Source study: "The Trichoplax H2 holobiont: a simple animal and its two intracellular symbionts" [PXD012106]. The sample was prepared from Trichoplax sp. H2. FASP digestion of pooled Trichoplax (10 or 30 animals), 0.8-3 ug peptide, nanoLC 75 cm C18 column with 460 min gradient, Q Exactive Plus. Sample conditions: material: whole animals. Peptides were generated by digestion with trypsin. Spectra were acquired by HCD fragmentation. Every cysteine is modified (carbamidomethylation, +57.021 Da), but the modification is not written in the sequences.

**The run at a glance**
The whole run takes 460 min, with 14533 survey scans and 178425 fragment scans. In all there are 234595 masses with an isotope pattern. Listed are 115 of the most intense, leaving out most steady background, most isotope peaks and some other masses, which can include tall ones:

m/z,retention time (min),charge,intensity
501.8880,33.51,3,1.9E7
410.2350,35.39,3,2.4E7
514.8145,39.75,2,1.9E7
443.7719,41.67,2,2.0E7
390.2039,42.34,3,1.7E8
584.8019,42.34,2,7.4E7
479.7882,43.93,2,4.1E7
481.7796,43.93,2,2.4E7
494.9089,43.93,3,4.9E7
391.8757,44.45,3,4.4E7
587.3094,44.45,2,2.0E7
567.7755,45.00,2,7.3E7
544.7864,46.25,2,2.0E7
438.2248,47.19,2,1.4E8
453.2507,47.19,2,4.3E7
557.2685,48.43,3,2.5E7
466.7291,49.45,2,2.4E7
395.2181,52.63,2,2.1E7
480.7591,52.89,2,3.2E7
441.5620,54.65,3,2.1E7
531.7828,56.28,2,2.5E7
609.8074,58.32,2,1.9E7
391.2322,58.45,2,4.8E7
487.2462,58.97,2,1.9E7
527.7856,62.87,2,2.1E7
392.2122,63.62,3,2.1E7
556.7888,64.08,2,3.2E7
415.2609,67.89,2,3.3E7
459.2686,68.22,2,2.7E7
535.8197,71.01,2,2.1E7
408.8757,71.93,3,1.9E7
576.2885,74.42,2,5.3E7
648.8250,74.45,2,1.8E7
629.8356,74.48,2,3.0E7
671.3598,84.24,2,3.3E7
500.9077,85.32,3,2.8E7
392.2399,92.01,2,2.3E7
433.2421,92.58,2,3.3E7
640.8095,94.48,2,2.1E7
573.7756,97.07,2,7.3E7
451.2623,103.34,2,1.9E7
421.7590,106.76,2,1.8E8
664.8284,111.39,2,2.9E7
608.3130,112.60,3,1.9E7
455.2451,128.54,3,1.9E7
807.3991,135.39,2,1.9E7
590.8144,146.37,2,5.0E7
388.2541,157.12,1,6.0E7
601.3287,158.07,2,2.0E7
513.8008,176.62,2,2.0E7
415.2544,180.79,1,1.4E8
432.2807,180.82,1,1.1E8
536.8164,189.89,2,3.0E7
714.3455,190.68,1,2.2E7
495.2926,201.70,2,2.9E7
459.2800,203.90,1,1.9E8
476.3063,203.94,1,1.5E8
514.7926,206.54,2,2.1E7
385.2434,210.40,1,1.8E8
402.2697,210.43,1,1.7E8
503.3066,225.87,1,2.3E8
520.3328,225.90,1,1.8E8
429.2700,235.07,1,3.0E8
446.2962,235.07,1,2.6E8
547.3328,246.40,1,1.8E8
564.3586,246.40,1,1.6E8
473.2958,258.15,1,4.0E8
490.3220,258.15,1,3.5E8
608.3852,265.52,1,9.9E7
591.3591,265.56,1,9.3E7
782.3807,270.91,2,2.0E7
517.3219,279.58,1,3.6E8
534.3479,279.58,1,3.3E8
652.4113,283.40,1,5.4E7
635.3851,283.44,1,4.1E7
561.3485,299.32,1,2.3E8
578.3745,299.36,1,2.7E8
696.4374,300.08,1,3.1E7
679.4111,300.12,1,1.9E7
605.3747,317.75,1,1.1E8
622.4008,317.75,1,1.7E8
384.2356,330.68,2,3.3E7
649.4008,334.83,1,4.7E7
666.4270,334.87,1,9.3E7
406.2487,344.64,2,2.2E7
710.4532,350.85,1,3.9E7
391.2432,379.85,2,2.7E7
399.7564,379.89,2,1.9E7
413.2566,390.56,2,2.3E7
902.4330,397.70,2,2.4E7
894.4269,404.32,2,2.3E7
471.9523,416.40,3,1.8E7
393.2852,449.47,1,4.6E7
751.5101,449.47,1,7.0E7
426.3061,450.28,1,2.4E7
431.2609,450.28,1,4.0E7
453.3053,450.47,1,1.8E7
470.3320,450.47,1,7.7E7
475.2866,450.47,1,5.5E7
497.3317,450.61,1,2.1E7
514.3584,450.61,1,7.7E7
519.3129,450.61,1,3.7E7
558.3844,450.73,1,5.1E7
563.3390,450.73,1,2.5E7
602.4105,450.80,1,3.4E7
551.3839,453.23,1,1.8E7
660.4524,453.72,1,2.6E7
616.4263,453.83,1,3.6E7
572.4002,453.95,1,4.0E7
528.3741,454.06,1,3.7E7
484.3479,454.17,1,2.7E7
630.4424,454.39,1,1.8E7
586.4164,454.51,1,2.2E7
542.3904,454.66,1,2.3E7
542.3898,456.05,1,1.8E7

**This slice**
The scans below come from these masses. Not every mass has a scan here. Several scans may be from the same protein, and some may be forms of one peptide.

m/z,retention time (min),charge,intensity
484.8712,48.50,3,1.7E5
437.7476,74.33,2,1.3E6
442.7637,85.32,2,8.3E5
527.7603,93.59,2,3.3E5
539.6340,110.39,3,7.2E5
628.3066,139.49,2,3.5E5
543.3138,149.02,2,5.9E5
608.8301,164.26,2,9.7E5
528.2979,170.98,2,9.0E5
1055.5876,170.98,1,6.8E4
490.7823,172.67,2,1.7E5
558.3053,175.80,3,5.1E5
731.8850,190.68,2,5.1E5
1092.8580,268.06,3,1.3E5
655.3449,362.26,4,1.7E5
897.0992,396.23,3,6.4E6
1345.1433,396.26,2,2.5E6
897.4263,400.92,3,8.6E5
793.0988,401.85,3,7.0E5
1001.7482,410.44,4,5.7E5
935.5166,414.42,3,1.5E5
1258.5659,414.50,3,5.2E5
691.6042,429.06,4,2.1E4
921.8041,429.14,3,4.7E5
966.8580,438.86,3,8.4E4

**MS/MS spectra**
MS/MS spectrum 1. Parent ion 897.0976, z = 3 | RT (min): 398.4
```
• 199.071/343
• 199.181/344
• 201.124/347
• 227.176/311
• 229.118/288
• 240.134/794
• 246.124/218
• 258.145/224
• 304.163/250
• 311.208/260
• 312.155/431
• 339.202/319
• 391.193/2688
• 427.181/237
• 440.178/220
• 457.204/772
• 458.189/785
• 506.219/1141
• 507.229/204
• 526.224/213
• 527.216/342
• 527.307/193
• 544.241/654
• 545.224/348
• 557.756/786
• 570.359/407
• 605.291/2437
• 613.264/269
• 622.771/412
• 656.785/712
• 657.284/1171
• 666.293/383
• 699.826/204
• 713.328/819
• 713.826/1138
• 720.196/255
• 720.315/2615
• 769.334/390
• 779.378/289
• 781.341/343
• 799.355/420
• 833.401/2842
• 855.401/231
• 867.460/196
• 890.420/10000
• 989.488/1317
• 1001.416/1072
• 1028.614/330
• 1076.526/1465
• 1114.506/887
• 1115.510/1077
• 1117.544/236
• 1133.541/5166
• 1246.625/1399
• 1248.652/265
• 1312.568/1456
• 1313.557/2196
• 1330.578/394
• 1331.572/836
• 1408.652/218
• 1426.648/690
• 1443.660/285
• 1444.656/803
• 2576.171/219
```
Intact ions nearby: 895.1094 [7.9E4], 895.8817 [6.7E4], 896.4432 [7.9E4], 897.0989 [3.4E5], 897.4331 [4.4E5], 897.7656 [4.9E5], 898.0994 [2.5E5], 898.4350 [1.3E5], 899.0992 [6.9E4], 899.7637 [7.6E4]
Potential peptides:
1. LGGNDSPSASDIESILGSVGIDVDSER	0.99
From: Large ribosomal subunit protein P2 (TRIADDRAFT_37976, B3S1V3, Trichoplax adhaerens)
Peak identities: y2 (304.163), y3 (391.193), y4 (506.219), y5 (605.291), y6 (720.315), y7 (833.401), y8 (890.420), y9 (989.488), y10 (1076.526), y11 (1133.541), y12 (1246.625), y26 (2576.171), b5 (457.204), b6 (544.241), b9 (799.355), b11 (1001.416), b12 (1114.506), b14 (1330.578), b15 (1443.660), b5-NH3 (440.178), b6-H2O (526.224), b6-NH3 (527.216), b9-H2O (781.341), b14-H2O (1312.568), b14-NH3 (1313.557), b15-NH3 (1426.648), internal IL-CO (199.181), internal SI (201.124), internal IL (227.176), internal DI (229.118), internal LGS-H2O (240.134), internal LGS (258.145), internal PSASD (458.189), b12 iso1 (1115.510)

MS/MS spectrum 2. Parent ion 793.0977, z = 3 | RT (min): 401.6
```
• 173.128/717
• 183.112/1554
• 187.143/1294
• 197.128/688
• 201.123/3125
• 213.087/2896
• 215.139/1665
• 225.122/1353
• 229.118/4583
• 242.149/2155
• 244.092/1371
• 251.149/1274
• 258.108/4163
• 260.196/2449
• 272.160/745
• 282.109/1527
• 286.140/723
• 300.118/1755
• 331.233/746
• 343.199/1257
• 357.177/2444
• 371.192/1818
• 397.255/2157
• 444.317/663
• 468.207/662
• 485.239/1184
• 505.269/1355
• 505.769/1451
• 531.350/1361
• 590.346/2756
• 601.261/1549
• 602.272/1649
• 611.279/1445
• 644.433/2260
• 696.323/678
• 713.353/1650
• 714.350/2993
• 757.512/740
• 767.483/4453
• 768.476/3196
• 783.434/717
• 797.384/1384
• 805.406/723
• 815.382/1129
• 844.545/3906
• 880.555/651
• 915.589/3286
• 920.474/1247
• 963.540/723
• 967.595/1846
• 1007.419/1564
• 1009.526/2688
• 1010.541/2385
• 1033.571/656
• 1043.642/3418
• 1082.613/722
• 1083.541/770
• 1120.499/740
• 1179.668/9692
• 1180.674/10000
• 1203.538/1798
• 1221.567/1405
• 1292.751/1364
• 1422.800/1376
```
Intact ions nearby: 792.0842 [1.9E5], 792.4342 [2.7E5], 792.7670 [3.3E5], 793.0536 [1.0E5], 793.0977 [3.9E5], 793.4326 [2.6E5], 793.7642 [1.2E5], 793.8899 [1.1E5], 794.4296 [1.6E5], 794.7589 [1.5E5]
Potential peptides:
1. SSTMPKEDMITLQASLLSLALK	0.99
From: Vacuolar protein sorting-associated protein 35 (TRIADDRAFT_30598, B3S7E2, Trichoplax adhaerens)
Peak identities: y2 (260.196), y3 (331.233), y4 (444.317), y5 (531.350), y6 (644.433), y7 (757.512), y8 (844.545), y9 (915.589), y10 (1043.642), b9 (1007.419), b10 (1120.499), b11 2+ (611.279), b3-H2O (258.108), b11-H2O (1203.538), b11-H2O 2+ (602.272), internal ASL (272.160), internal TLQ (343.199), internal PKEDM (601.261), internal PKEDMI (714.350)

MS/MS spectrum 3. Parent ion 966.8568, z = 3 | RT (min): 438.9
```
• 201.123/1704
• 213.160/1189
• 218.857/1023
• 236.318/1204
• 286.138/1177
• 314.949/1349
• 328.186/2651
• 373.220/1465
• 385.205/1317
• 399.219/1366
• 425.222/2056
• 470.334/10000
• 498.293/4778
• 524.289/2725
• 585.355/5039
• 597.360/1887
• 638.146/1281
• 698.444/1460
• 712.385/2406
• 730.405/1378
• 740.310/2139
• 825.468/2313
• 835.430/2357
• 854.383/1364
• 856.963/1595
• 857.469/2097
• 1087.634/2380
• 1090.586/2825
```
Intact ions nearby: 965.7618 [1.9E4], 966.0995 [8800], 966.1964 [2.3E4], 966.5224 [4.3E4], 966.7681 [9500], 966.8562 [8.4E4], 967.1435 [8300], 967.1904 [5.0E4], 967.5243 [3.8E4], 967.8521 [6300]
Potential peptides:
1. IVDVAVDIPSPEEAEFVFELLDPLIK picked at isotope +1	0.90
From: Vacuolar protein sorting-associated protein 35 (TRIADDRAFT_30598, B3S7E2, Trichoplax adhaerens)
Peak identities: y4 (470.334), y5 (585.355), y6 (698.444), y9 (1087.634), b2 (213.160), b3 (328.186), b5 (498.293), b6 (597.360), b7 (712.385), b8 (825.468), internal DVA (286.138), internal VDVA (385.205)

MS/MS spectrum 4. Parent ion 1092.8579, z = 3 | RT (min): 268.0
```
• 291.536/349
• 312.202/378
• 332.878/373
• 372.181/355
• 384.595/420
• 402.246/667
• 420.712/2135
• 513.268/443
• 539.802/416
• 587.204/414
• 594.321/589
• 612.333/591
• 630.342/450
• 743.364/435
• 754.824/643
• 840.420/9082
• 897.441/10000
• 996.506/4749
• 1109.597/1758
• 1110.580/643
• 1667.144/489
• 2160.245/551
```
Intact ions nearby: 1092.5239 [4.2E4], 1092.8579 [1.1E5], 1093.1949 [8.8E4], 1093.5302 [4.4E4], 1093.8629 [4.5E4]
Potential peptides: not identified

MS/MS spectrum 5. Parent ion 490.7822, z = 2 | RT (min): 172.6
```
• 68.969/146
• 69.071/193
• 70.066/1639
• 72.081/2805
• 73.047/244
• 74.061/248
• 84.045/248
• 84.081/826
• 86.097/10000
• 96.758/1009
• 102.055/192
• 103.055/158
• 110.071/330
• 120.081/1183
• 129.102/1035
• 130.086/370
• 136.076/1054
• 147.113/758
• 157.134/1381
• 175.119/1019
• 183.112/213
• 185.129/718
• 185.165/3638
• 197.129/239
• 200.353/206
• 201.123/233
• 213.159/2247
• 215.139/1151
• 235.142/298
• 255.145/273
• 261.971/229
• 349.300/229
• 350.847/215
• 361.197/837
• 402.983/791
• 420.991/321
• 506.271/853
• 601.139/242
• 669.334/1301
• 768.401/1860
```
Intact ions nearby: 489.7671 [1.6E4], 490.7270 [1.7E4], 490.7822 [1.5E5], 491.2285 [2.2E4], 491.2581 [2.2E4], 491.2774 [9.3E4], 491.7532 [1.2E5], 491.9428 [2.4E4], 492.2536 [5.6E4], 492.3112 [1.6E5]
Potential peptides:
1. VIVYSFPR	0.70
From: GST C-terminal domain-containing protein (TRIADDRAFT_59245, B3S595, Trichoplax adhaerens), if the peptide is right
Peak identities: y1 (175.119), y4 (506.271), y5 (669.334), y6 (768.401), b2 (213.159), y2-NH3 (255.145), a2 (185.165), immonium P (70.066), immonium V (72.081), immonium L/I (86.097), immonium F (120.081), immonium Y (136.076)

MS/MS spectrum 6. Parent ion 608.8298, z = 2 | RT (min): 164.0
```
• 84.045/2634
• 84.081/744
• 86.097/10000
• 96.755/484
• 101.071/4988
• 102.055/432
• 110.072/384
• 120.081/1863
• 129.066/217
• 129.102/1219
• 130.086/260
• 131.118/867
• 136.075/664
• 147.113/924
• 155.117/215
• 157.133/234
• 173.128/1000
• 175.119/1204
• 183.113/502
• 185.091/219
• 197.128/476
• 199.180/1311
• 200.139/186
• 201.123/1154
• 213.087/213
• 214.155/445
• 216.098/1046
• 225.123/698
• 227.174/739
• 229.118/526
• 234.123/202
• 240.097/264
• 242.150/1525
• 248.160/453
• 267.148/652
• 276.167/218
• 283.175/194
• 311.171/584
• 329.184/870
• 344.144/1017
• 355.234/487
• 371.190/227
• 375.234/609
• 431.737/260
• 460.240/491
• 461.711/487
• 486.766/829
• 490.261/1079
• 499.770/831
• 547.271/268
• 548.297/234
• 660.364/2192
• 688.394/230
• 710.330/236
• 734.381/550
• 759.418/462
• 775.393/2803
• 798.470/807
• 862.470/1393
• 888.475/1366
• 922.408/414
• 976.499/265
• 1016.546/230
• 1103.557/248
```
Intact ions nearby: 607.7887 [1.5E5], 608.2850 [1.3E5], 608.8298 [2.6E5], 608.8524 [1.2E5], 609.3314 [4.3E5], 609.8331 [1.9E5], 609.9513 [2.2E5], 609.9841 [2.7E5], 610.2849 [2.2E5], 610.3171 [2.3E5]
Potential peptides:
1. LSQLDGIDVTR	0.99
From: Vacuolar protein sorting-associated protein 35 (TRIADDRAFT_30598, B3S7E2, Trichoplax adhaerens)
Peak identities: y1 (175.119), y2 (276.167), y3 (375.234), y4 (490.261), y6 (660.364), y7 (775.393), y8 (888.475), y9 (1016.546), y10 (1103.557), b2 (201.123), b3 (329.184), y9-H2O 2+ (499.770), b2-H2O (183.113), b3-H2O (311.171), a2 (173.128), internal QL-CO (214.155), internal SQ (216.098), internal LD (229.118), internal QL (242.150), immonium Q-NH3 (84.045), immonium L/I (86.097), immonium Q (101.071)

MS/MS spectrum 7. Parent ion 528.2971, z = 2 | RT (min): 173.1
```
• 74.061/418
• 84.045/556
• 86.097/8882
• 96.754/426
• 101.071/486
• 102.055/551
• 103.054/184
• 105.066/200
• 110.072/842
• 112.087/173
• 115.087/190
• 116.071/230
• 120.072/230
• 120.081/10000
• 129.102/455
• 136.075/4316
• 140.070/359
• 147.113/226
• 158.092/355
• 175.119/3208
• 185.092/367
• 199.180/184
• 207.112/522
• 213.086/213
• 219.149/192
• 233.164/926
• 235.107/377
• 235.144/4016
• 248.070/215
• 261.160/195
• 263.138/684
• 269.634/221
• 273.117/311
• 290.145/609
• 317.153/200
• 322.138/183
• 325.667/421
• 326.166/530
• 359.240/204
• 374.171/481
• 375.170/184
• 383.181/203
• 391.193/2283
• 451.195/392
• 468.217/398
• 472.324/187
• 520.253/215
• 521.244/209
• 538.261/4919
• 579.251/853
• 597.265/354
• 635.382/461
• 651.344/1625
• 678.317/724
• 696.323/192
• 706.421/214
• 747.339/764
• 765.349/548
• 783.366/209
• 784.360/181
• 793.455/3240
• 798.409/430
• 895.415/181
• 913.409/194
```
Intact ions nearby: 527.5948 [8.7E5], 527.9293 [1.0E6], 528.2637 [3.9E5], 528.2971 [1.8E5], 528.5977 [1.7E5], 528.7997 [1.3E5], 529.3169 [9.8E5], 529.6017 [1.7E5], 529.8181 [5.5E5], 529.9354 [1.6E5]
Potential peptides:
1. YVSAYLLAR	0.99
From: Large ribosomal subunit protein P2 (TRIADDRAFT_37976, B3S1V3, Trichoplax adhaerens)
Peak identities: y1 (175.119), y3 (359.240), y4 (472.324), y5 (635.382), y6 (706.421), y7 (793.455), b2 (263.138), y1-NH3 (158.092), a2 (235.144), internal AY-CO (207.112), internal AY (235.107), internal SAY (322.138), immonium L/I (86.097), immonium R-NH3 (112.087), immonium Y (136.075)
Probably co-isolated: ETTHQVSFLFTDR [z=3] - y2 (290.145), y3 (391.193), y4 (538.261), b5 (597.265), y5 (651.344), b7 (783.366), y6 (798.409)

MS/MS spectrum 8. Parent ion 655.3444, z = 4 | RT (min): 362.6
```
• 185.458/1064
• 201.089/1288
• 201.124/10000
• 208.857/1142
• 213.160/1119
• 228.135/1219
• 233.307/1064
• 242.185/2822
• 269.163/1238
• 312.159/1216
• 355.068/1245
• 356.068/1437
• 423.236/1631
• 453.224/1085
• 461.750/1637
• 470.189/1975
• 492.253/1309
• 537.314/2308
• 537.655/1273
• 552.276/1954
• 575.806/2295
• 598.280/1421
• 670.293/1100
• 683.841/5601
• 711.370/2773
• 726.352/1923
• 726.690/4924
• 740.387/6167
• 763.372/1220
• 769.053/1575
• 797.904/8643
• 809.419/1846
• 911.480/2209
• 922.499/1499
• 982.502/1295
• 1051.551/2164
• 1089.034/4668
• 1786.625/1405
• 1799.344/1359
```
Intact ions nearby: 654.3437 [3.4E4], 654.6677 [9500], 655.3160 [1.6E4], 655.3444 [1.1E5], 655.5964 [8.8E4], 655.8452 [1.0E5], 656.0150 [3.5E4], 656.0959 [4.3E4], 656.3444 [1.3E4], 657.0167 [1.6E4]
Potential peptides:
1. TVIKPEDQLDLSEVELKEEFTR	0.99
From: Uncharacterized protein (TRIADDRAFT_22484, B3RRL1, Trichoplax adhaerens)
Peak identities: y3 (423.236), y4 (552.276), y6 (809.419), y7 (922.499), y7 2+ (461.750), y8 (1051.551), y9 2+ (575.806), y11 2+ (683.841), y12 2+ (740.387), y13 2+ (797.904), y18 2+ (1089.034), y18 3+ (726.352), y19 3+ (769.053), b2 (201.124), b8 (911.480), internal VI (213.160), internal IK (242.185), internal PEDQ (470.189), y18 3+ iso1 (726.690)

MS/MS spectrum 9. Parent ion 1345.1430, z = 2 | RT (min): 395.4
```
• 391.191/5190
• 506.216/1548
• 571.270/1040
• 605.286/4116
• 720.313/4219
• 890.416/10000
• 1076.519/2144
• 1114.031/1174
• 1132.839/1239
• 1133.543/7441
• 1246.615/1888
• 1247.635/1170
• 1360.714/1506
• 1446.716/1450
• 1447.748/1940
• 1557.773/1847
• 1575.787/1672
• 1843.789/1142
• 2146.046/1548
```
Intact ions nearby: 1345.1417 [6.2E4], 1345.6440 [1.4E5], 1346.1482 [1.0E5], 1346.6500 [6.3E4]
The same neutral mass as scan 1, at another charge, but 3 min earlier. Shared peaks include that scan's y3, y4, y5, y6, y8, y10, y11 and y12.
Potential peptides:
1. LGGNDSPSASDIESILGSVGIDVDSER	0.90
From: Large ribosomal subunit protein P2 (TRIADDRAFT_37976, B3S1V3, Trichoplax adhaerens)
Peak identities: y3 (391.191), y4 (506.216), y5 (605.286), y6 (720.313), y8 (890.416), y10 (1076.519), y11 (1133.543), y12 (1246.615), y14 (1446.716), y15 (1575.787), y21 (2146.046), y15-H2O (1557.773), internal PSASDI (571.270)

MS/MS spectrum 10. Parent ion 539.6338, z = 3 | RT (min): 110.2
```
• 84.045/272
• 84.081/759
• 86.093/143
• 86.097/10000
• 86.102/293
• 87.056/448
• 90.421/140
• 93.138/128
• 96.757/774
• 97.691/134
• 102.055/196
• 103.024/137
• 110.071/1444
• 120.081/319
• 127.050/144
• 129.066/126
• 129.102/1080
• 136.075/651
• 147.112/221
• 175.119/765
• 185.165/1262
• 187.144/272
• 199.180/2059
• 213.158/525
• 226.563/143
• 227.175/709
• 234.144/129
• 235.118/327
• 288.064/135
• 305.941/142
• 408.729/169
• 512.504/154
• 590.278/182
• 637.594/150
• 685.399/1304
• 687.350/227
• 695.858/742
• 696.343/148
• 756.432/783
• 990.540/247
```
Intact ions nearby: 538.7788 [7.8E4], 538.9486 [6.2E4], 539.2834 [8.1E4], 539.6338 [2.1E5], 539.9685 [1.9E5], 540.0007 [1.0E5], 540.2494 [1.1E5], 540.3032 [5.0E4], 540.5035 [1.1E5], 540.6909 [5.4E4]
Potential peptides:
1. ILTANNPHAPSNIVR	0.90
From: Uncharacterized protein (TRIADDRAFT_22484, B3RRL1, Trichoplax adhaerens)
Peak identities: y1 (175.119), y6 (685.399), y7 (756.432), y9 (990.540), y13 2+ (695.858), b2 (227.175), y13-NH3 2+ (687.350), a2 (199.180), internal IV-CO (185.165), internal IV (213.158), internal PH (235.118), immonium L/I (86.097), immonium N (87.056), immonium H (110.071)

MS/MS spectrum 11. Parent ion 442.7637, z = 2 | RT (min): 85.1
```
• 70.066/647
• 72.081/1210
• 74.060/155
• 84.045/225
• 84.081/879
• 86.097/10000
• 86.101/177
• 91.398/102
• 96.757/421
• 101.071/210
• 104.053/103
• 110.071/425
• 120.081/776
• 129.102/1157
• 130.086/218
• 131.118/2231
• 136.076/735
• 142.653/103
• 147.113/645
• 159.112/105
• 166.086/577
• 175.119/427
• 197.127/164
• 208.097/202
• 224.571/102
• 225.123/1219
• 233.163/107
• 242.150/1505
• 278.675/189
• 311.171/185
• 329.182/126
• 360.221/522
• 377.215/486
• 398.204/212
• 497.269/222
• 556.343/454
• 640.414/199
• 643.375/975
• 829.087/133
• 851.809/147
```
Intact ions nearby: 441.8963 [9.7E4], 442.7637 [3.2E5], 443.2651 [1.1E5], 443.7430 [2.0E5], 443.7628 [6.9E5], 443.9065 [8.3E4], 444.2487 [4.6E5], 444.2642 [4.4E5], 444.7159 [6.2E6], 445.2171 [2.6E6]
Potential peptides:
1. LQSPVNVK	0.95
From: Vacuolar protein sorting-associated protein 35 (TRIADDRAFT_30598, B3S7E2, Trichoplax adhaerens)
Peak identities: y1 (147.113), y3 (360.221), y5 (556.343), y5 2+ (278.675), y6 (643.375), b2 (242.150), b3 (329.182), y1-H2O (129.102), y1-NH3 (130.086), y7-H2O 2+ (377.215), b2-NH3 (225.123), b3-H2O (311.171), internal PV (197.127), internal SPVN (398.204), immonium P (70.066), immonium V (72.081), immonium Q-NH3 (84.045), immonium K-NH3 (84.081), immonium L/I (86.097), immonium Q (101.071)

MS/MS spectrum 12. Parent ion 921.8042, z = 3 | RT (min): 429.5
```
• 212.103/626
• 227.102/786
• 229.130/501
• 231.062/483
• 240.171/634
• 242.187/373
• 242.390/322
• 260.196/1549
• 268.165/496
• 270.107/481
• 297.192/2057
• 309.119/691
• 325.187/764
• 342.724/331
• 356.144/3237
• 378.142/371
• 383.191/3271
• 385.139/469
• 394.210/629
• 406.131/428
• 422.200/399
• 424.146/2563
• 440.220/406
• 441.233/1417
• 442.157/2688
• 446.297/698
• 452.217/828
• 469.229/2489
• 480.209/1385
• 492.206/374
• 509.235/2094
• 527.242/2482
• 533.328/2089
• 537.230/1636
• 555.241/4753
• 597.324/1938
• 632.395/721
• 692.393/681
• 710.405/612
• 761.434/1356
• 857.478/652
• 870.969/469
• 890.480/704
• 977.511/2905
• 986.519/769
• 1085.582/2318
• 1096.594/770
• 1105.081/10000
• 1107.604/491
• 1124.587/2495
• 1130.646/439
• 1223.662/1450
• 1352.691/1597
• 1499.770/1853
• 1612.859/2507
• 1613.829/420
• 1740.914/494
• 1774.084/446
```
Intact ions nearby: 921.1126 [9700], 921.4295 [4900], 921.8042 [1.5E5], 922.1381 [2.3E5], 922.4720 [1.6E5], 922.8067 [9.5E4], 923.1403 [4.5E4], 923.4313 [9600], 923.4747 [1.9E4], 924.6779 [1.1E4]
Potential peptides:
1. DDGPGIPEEIKLFEVFSEEVSSVLK	0.99
From: Vacuolar protein sorting-associated protein 35 (TRIADDRAFT_30598, B3S7E2, Trichoplax adhaerens)
Peak identities: y2 (260.196), y4 (446.297), y5 (533.328), y6 (632.395), y7 (761.434), y8 (890.480), y9 (977.511), y10 (1124.587), y11 (1223.662), y12 (1352.691), y13 (1499.770), y14 (1612.859), y15 (1740.914), y15 2+ (870.969), y19 2+ (1105.081), b2 (231.062), b4 (385.139), b5 (442.157), b6 (555.241), y2-H2O (242.187), b5-H2O (424.146), b6-H2O (537.230), a6 (527.242), internal GPG (212.103), internal PE (227.102), internal PGI (268.165), internal DGP (270.107), internal GPGI (325.187), internal PEE (356.144), internal IPEE (469.229), internal PEEIK (597.324), internal PEEIKL (710.405)

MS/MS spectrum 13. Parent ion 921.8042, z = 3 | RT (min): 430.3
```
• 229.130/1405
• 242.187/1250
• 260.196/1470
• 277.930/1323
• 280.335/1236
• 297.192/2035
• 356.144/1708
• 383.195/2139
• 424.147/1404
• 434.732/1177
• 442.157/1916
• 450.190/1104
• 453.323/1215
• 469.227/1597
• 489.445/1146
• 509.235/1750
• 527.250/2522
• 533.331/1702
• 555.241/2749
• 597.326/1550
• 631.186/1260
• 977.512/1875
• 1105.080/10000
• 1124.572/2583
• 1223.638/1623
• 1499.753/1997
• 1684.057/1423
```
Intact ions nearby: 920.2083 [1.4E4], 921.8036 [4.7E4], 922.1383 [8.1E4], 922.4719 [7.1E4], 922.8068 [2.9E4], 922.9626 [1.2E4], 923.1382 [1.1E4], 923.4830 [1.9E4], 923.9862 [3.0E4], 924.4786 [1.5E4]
Same precursor as scan 12. Shared peaks include scan 12's b6, y2, y5, y9, y10, y11, y13 and y19 2+.
Potential peptides:
1. DDGPGIPEEIKLFEVFSEEVSSVLK	0.90
From: Vacuolar protein sorting-associated protein 35 (TRIADDRAFT_30598, B3S7E2, Trichoplax adhaerens)
Peak identities: y2 (260.196), y5 (533.331), y9 (977.512), y10 (1124.572), y11 (1223.638), y13 (1499.753), y19 2+ (1105.080), b5 (442.157), b6 (555.241), y2-H2O (242.187), b5-H2O (424.147), internal PEE (356.144), internal IPEE (469.227), internal PEEIK (597.326)

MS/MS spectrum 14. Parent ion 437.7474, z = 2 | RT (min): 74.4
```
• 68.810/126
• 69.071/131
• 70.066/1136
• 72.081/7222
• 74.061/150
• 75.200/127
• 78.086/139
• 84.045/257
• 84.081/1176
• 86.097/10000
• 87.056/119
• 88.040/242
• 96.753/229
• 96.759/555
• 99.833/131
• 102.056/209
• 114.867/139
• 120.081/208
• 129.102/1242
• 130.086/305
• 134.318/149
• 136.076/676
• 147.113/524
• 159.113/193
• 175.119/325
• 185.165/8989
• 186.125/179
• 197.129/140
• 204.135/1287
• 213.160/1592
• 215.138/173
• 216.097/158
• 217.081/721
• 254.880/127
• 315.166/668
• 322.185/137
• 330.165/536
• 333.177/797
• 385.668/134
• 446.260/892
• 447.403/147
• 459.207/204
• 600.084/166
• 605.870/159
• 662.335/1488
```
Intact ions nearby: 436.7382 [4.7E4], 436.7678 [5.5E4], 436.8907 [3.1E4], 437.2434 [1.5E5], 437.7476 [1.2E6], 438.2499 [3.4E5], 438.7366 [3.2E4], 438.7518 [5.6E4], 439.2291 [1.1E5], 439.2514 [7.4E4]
Potential peptides:
1. VISELEGK	0.99
From: Large ribosomal subunit protein P2 (TRIADDRAFT_37976, B3S1V3, Trichoplax adhaerens)
Peak identities: y1 (147.113), y2 (204.135), y3 (333.177), y4 (446.260), y6 (662.335), b2 (213.160), y1-H2O (129.102), y1-NH3 (130.086), y2-H2O (186.125), y3-H2O (315.166), a2 (185.165), internal SE (217.081), internal ISE (330.165), internal SELE (459.207), immonium V (72.081), immonium E-H2O (84.045), immonium K-NH3 (84.081), immonium L/I (86.097), immonium E (102.056)

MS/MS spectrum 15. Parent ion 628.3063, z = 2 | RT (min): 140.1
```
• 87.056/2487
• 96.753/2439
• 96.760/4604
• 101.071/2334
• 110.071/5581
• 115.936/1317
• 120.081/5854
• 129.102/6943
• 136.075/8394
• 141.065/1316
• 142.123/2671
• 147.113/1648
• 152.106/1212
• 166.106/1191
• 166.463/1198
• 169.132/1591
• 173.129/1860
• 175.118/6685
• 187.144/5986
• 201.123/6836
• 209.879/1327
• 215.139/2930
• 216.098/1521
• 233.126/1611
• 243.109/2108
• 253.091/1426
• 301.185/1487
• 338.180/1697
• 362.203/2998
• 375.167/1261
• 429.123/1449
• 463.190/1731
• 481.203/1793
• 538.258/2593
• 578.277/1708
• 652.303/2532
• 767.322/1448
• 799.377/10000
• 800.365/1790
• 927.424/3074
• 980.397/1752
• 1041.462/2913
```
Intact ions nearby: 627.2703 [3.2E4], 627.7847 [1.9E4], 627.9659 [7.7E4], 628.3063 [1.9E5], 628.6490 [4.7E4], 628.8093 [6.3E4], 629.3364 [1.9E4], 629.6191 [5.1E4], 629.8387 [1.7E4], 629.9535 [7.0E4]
Potential peptides:
1. LTNQFNFSER	0.99
From: Uncharacterized protein (TRIADDRAFT_22484, B3RRL1, Trichoplax adhaerens)
Peak identities: y1 (175.118), y4 (538.258), y5 (652.303), y6 (799.377), y7 (927.424), y8 (1041.462), b2 (215.139), a2 (187.144), a3 (301.185), immonium N (87.056), immonium Q (101.071), immonium F (120.081)

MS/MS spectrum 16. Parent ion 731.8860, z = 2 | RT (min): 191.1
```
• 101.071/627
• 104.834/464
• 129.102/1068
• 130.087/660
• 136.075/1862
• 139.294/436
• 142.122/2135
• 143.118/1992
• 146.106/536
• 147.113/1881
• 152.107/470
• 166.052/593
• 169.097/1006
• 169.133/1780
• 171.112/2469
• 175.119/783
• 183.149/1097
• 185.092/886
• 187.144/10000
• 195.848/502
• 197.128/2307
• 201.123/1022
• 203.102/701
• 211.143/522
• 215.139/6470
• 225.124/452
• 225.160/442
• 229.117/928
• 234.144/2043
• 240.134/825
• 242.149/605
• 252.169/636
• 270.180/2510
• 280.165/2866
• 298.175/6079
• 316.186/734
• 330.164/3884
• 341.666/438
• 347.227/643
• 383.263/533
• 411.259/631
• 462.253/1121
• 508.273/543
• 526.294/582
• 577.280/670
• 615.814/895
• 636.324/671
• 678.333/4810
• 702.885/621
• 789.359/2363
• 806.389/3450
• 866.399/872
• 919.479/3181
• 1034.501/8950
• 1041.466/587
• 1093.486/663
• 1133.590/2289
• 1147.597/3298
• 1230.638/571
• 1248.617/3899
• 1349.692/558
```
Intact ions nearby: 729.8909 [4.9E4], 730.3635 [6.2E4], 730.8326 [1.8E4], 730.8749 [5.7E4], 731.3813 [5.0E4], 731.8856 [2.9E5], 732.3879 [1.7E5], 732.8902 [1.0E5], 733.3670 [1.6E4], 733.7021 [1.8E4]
Potential peptides:
1. LTTLDLQTDDISK	0.99
From: Uncharacterized protein (TRIADDRAFT_22484, B3RRL1, Trichoplax adhaerens)
Peak identities: y1 (147.113), y2 (234.144), y3 (347.227), y4 (462.253), y5 (577.280), y6 (678.333), y7 (806.389), y8 (919.479), y9 (1034.501), y10 (1147.597), y11 (1248.617), y12 (1349.692), b2 (215.139), b3 (316.186), y1-H2O (129.102), y1-NH3 (130.087), y7-NH3 (789.359), y11-H2O (1230.638), y11-H2O 2+ (615.814), b2-H2O (197.128), b3-H2O (298.175), b4-H2O (411.259), b5-H2O (526.294), a2 (187.144), internal TT-H2O (185.092), internal IS (201.123), internal TT (203.102), internal LD (229.117), internal LQ (242.149), internal TLD (330.164), immonium Q (101.071)

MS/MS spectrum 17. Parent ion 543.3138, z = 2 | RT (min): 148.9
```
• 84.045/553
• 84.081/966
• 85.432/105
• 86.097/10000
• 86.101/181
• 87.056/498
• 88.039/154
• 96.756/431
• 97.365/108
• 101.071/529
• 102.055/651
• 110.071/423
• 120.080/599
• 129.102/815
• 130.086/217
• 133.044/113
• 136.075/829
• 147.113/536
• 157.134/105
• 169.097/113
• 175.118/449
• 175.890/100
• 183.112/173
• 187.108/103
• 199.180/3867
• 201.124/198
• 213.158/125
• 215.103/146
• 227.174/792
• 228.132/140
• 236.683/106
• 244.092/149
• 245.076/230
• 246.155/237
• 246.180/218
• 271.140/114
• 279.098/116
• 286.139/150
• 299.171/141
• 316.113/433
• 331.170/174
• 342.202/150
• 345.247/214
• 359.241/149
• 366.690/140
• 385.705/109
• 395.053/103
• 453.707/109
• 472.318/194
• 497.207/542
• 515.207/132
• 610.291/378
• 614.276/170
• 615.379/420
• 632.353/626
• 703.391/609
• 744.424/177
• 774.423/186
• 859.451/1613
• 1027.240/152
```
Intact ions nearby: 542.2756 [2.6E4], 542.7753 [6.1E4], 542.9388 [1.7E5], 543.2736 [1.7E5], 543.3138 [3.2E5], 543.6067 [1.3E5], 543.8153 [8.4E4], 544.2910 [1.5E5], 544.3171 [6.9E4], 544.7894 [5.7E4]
Potential peptides:
1. LLDEAAQVVK	0.99
From: Vacuolar protein sorting-associated protein 35 (TRIADDRAFT_30598, B3S7E2, Trichoplax adhaerens)
Peak identities: y1 (147.113), y2 (246.180), y3 (345.247), y6 (615.379), y7 (744.424), y8 (859.451), b2 (227.174), b3 (342.202), y1-H2O (129.102), y1-NH3 (130.086), a2 (199.180), internal QV (228.132), internal DE (245.076), internal AAQ (271.140), internal AQV (299.171), internal DEA (316.113), immonium E-H2O (84.045), immonium K-NH3 (84.081), immonium L/I (86.097), immonium D (88.039), immonium Q (101.071), immonium E (102.055)
Probably co-isolated: HGSTNINEAACLLAR [z=3] - y1 (175.118), y2 (246.155), y3 (359.241), b5 (497.207), b6 (610.291), y5 (632.353), y6 (703.391), y7 (774.423)

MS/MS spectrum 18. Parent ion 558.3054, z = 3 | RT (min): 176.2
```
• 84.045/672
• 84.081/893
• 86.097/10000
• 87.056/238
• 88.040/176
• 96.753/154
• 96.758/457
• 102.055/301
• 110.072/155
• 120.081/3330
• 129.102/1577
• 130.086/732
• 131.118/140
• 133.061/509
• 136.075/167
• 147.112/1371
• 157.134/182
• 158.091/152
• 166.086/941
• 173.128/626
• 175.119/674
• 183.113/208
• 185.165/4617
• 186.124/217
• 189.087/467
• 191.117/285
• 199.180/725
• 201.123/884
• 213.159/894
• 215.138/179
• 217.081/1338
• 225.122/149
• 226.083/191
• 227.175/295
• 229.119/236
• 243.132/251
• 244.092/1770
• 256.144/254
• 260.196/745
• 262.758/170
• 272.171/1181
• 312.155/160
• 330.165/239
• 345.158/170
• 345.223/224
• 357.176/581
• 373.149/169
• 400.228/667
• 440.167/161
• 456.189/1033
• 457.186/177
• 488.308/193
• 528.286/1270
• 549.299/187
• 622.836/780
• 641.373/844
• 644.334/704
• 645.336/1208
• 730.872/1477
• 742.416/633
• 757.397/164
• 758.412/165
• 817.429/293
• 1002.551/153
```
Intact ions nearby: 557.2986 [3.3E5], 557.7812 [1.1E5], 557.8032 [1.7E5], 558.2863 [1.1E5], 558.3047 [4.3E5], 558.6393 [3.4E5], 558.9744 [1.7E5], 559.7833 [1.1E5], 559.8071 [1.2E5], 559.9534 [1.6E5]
Against scan 14, this peptide measures about 798.41 Da heavier. Shared peaks include scan 14's b2 and y1. Moved by the same mass: scan 14's y2 to 1002.551 (y9 here).
Potential peptides:
1. VISELEGKDVDEVIK	0.99
From: Large ribosomal subunit protein P2 (TRIADDRAFT_37976, B3S1V3, Trichoplax adhaerens)
Peak identities: y1 (147.112), y2 (260.196), y4 (488.308), y7 (817.429), y9 (1002.551), y11 2+ (622.836), y13 2+ (730.872), b2 (213.159), y1-H2O (129.102), y1-NH3 (130.086), a2 (185.165), internal IS-CO (173.128), internal IS-H2O (183.113), internal GK (186.124), internal SE-CO (189.087), internal IS (201.123), internal EL-CO (215.138), internal SE (217.081), internal EL-H2O (225.122), internal EV (229.119), internal EL (243.132), internal ISE-H2O (312.155), internal ISE (330.165), immonium E-H2O (84.045), immonium K-NH3 (84.081), immonium L/I (86.097), immonium D (88.040), immonium E (102.055)

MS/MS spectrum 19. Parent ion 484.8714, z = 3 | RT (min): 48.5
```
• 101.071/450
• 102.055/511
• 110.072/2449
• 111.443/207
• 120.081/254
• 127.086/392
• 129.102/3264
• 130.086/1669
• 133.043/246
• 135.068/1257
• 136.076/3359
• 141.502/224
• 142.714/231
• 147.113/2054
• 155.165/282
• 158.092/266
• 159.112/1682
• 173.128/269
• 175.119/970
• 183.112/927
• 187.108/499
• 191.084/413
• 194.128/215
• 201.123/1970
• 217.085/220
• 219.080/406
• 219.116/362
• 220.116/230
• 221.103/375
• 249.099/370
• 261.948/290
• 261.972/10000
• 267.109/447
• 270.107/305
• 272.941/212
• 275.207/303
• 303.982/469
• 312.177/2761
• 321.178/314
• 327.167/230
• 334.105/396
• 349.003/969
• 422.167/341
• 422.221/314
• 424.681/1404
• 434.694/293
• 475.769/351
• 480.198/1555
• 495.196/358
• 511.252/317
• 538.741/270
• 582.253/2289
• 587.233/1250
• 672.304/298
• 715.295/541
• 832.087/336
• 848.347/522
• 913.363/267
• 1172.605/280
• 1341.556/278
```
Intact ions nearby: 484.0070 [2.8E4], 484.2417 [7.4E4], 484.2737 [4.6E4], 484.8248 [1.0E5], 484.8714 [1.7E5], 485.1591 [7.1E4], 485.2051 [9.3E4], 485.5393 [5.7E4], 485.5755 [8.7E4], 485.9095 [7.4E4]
Potential peptides:
1. M[Oxidation]ADIQYQCDHR	0.99
From: GST C-terminal domain-containing protein (TRIADDRAFT_59245, B3S595, Trichoplax adhaerens)
Peak identities: y1 (175.119), y2 (312.177), y4 (587.233), y5 (715.295), b2 (219.080), b3 (334.105), y1-NH3 (158.092), y7-NH3 2+ (495.196), b3-CH4SO (270.107), b5-CH4SO (511.252), a2 (191.084), immonium Q (101.071), immonium H (110.072), immonium C(cam) (133.043), immonium Y (136.076)

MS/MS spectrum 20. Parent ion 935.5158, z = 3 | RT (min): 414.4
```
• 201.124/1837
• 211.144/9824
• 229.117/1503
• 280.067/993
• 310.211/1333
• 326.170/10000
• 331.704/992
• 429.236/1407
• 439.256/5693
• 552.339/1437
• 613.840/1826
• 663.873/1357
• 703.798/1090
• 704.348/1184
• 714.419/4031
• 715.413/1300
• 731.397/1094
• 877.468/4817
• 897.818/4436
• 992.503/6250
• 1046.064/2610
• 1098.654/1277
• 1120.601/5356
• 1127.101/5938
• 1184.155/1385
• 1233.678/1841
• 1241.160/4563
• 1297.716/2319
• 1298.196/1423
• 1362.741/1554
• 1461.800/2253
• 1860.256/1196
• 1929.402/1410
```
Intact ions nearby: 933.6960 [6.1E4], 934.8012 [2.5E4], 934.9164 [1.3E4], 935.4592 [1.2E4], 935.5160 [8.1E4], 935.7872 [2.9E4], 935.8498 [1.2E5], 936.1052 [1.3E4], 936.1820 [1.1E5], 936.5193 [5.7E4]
Potential peptides:
1. IPIDIYDSILTVVELKDYPELLSR	0.99
From: Vacuolar protein sorting-associated protein 35 (TRIADDRAFT_30598, B3S7E2, Trichoplax adhaerens)
Peak identities: y6 (714.419), y7 (877.468), y8 (992.503), y9 (1120.601), y10 (1233.678), y11 (1362.741), y12 (1461.800), y12 2+ (731.397), y19 2+ (1127.101), y21 2+ (1241.160), y22 2+ (1297.716), y23 3+ (897.818), b2 (211.144), b4 (439.256), b5 (552.339), b6 (715.413), b18 2+ (1046.064), internal SI (201.124), internal ID (229.117), internal PID (326.170), internal DSIL (429.236)

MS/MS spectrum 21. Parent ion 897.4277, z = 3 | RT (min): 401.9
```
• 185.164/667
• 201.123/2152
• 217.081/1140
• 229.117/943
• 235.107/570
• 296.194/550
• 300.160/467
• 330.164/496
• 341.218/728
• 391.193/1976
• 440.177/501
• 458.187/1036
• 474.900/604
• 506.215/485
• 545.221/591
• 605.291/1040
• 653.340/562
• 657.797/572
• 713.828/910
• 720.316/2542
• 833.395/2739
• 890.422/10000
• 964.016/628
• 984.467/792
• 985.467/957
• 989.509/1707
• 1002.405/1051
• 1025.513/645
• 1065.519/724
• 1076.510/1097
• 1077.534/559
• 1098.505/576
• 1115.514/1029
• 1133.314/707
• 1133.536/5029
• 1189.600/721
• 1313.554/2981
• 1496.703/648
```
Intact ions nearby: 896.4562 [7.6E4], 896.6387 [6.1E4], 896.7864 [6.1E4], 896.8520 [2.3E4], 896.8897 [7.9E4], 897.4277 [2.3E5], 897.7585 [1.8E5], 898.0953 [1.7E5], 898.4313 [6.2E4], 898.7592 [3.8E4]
Compared with scan 9, the neutral mass is about 0.99 Da heavier. Shared peaks include scan 9's y3, y4, y5, y6, y8, y10 and y11.
Potential peptides:
1. LGGN[Deamidated]DSPSASDIESILGSVGIDVDSER	0.75
From: Large ribosomal subunit protein P2 (TRIADDRAFT_37976, B3S1V3, Trichoplax adhaerens), if the peptide is right
Peak identities: y3 (391.193), y4 (506.215), y5 (605.291), y6 (720.316), y7 (833.395), y8 (890.422), y9 (989.509), y10 (1076.510), y11 (1133.536), b5 (458.187), b6 (545.221), b11 (1002.405), y11-H2O (1115.514), b5-H2O (440.177), b14-H2O (1313.554), internal SI (201.123), internal ES (217.081), internal DI (229.117), internal IES (330.164)

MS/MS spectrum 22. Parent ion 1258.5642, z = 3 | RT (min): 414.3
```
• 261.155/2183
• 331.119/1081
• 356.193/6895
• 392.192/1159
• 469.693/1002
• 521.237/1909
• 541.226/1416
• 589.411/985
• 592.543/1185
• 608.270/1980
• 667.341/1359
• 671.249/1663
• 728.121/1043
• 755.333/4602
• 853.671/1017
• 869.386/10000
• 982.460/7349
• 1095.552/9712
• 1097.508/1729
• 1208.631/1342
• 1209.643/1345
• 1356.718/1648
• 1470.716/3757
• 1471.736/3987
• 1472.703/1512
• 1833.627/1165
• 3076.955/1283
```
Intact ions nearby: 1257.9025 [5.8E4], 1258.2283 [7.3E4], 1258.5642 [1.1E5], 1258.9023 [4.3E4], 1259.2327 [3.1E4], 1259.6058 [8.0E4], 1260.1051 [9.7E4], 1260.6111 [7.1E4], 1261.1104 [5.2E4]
Potential peptides:
1. NQLPDVDEDASSSNDGDVQDSIDFILLNFSEMNK picked at isotope +2	0.70
2. NQLPDVDEDASSSN[Deamidated]DGDVQDSIDFILLNFSEMNK picked at isotope +1	0.15
From: Vacuolar protein sorting-associated protein 35 (TRIADDRAFT_30598, B3S7E2, Trichoplax adhaerens)
Peak identities, assuming the first: y2 (261.155), y3 (392.192), y4 (521.237), y5 (608.270), y6 (755.333), y7 (869.386), y8 (982.460), y9 (1095.552), y10 (1208.631), y12 (1470.716), b3 (356.193), b6 (667.341), internal PDVDED (671.249), y10 iso1 (1209.643)

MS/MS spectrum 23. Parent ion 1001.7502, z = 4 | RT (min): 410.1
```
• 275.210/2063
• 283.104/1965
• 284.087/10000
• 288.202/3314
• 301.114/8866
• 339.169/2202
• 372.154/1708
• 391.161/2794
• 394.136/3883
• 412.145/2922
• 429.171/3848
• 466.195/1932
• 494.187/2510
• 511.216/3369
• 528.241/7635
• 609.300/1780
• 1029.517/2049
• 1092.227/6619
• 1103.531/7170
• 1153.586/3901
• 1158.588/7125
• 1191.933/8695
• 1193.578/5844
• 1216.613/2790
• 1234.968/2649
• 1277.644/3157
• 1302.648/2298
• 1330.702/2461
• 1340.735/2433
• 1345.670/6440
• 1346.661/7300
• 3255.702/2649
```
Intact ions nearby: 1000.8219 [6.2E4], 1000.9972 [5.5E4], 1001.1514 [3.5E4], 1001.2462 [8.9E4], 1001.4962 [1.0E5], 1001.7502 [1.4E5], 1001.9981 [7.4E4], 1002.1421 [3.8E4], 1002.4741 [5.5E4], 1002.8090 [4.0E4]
Potential peptides:
1. GNEQVAESTLQQLIDKINEEMATLEINDDNEQIKK picked at isotope +3	0.50
2. GNEQVAESTLQQLIDKIN[Deamidated]EEMATLEINDDNEQIKK picked at isotope +2	0.05
From: Vacuolar protein sorting-associated protein 35 (TRIADDRAFT_30598, B3S7E2, Trichoplax adhaerens), if the peptide is right
Peak identities, assuming the first: y2 (275.210), y9 (1103.531), y10 (1216.613), y11 (1345.670), y30 3+ (1158.588), b3 (301.114), b4 (429.171), b5 (528.241), b3-H2O (283.104), b3-NH3 (284.087), b4-NH3 (412.145), b5-NH3 (511.216)

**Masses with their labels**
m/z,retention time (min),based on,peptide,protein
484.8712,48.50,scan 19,M[Oxidation]ADIQYQCDHR,GST C-terminal domain-containing protein (B3S595)
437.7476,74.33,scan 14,VISELEGK,Large ribosomal subunit protein P2 (B3S1V3)
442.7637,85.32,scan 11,LQSPVNVK,Vacuolar protein sorting-associated protein 35 (B3S7E2)
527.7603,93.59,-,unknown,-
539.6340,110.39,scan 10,ILTANNPHAPSNIVR,Uncharacterized protein (B3RRL1)
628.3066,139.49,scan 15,LTNQFNFSER,Uncharacterized protein (B3RRL1)
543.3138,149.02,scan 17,LLDEAAQVVK,Vacuolar protein sorting-associated protein 35 (B3S7E2)
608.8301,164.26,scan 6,LSQLDGIDVTR,Vacuolar protein sorting-associated protein 35 (B3S7E2)
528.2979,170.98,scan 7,YVSAYLLAR,Large ribosomal subunit protein P2 (B3S1V3)
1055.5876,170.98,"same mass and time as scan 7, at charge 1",YVSAYLLAR,Large ribosomal subunit protein P2 (B3S1V3)
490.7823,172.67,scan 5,VIVYSFPR (uncertain),"GST C-terminal domain-containing protein (B3S595), if the peptide is right"
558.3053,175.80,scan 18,VISELEGKDVDEVIK,Large ribosomal subunit protein P2 (B3S1V3)
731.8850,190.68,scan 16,LTTLDLQTDDISK,Uncharacterized protein (B3RRL1)
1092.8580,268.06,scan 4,unknown,-
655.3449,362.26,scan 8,TVIKPEDQLDLSEVELKEEFTR,Uncharacterized protein (B3RRL1)
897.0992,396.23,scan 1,LGGNDSPSASDIESILGSVGIDVDSER,Large ribosomal subunit protein P2 (B3S1V3)
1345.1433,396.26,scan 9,LGGNDSPSASDIESILGSVGIDVDSER,Large ribosomal subunit protein P2 (B3S1V3)
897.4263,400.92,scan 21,LGGN[Deamidated]DSPSASDIESILGSVGIDVDSER (uncertain),"Large ribosomal subunit protein P2 (B3S1V3), if the peptide is right"
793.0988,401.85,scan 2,SSTMPKEDMITLQASLLSLALK,Vacuolar protein sorting-associated protein 35 (B3S7E2)
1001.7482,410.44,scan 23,GNEQVAESTLQQLIDKINEEMATLEINDDNEQIKK picked at isotope +3 (uncertain),"Vacuolar protein sorting-associated protein 35 (B3S7E2), if the peptide is right"
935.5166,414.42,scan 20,IPIDIYDSILTVVELKDYPELLSR,Vacuolar protein sorting-associated protein 35 (B3S7E2)
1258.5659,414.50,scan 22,NQLPDVDEDASSSNDGDVQDSIDFILLNFSEMNK picked at isotope +2 (uncertain),Vacuolar protein sorting-associated protein 35 (B3S7E2)
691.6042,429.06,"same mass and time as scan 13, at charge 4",DDGPGIPEEIKLFEVFSEEVSSVLK,Vacuolar protein sorting-associated protein 35 (B3S7E2)
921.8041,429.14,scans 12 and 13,DDGPGIPEEIKLFEVFSEEVSSVLK,Vacuolar protein sorting-associated protein 35 (B3S7E2)
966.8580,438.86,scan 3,IVDVAVDIPSPEEAEFVFELLDPLIK picked at isotope +1,Vacuolar protein sorting-associated protein 35 (B3S7E2)

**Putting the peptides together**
- Scans 1, 7, 9, 14 and 18: 4 peptides of Large ribosomal subunit protein P2 (TRIADDRAFT_37976, B3S1V3, Trichoplax adhaerens). These scans cover residues 3-38 and 42-56 of its 112 residues. Scan 21 may belong here too.
- Scans 2, 3, 6, 11, 12, 13, 17, 20 and 22: 8 peptides of Vacuolar protein sorting-associated protein 35 (TRIADDRAFT_30598, B3S7E2, Trichoplax adhaerens). These scans cover residues 15-24, 159-192, 227-237, 289-296, 313-337, 340-361, 405-428 and 445-470 of its 801 residues. Scan 23 may belong here too.
- Scans 8, 10, 15 and 16: 4 peptides of Uncharacterized protein (TRIADDRAFT_22484, B3RRL1, Trichoplax adhaerens). These scans cover residues 21-57, 149-158 and 225-237 of its 664 residues.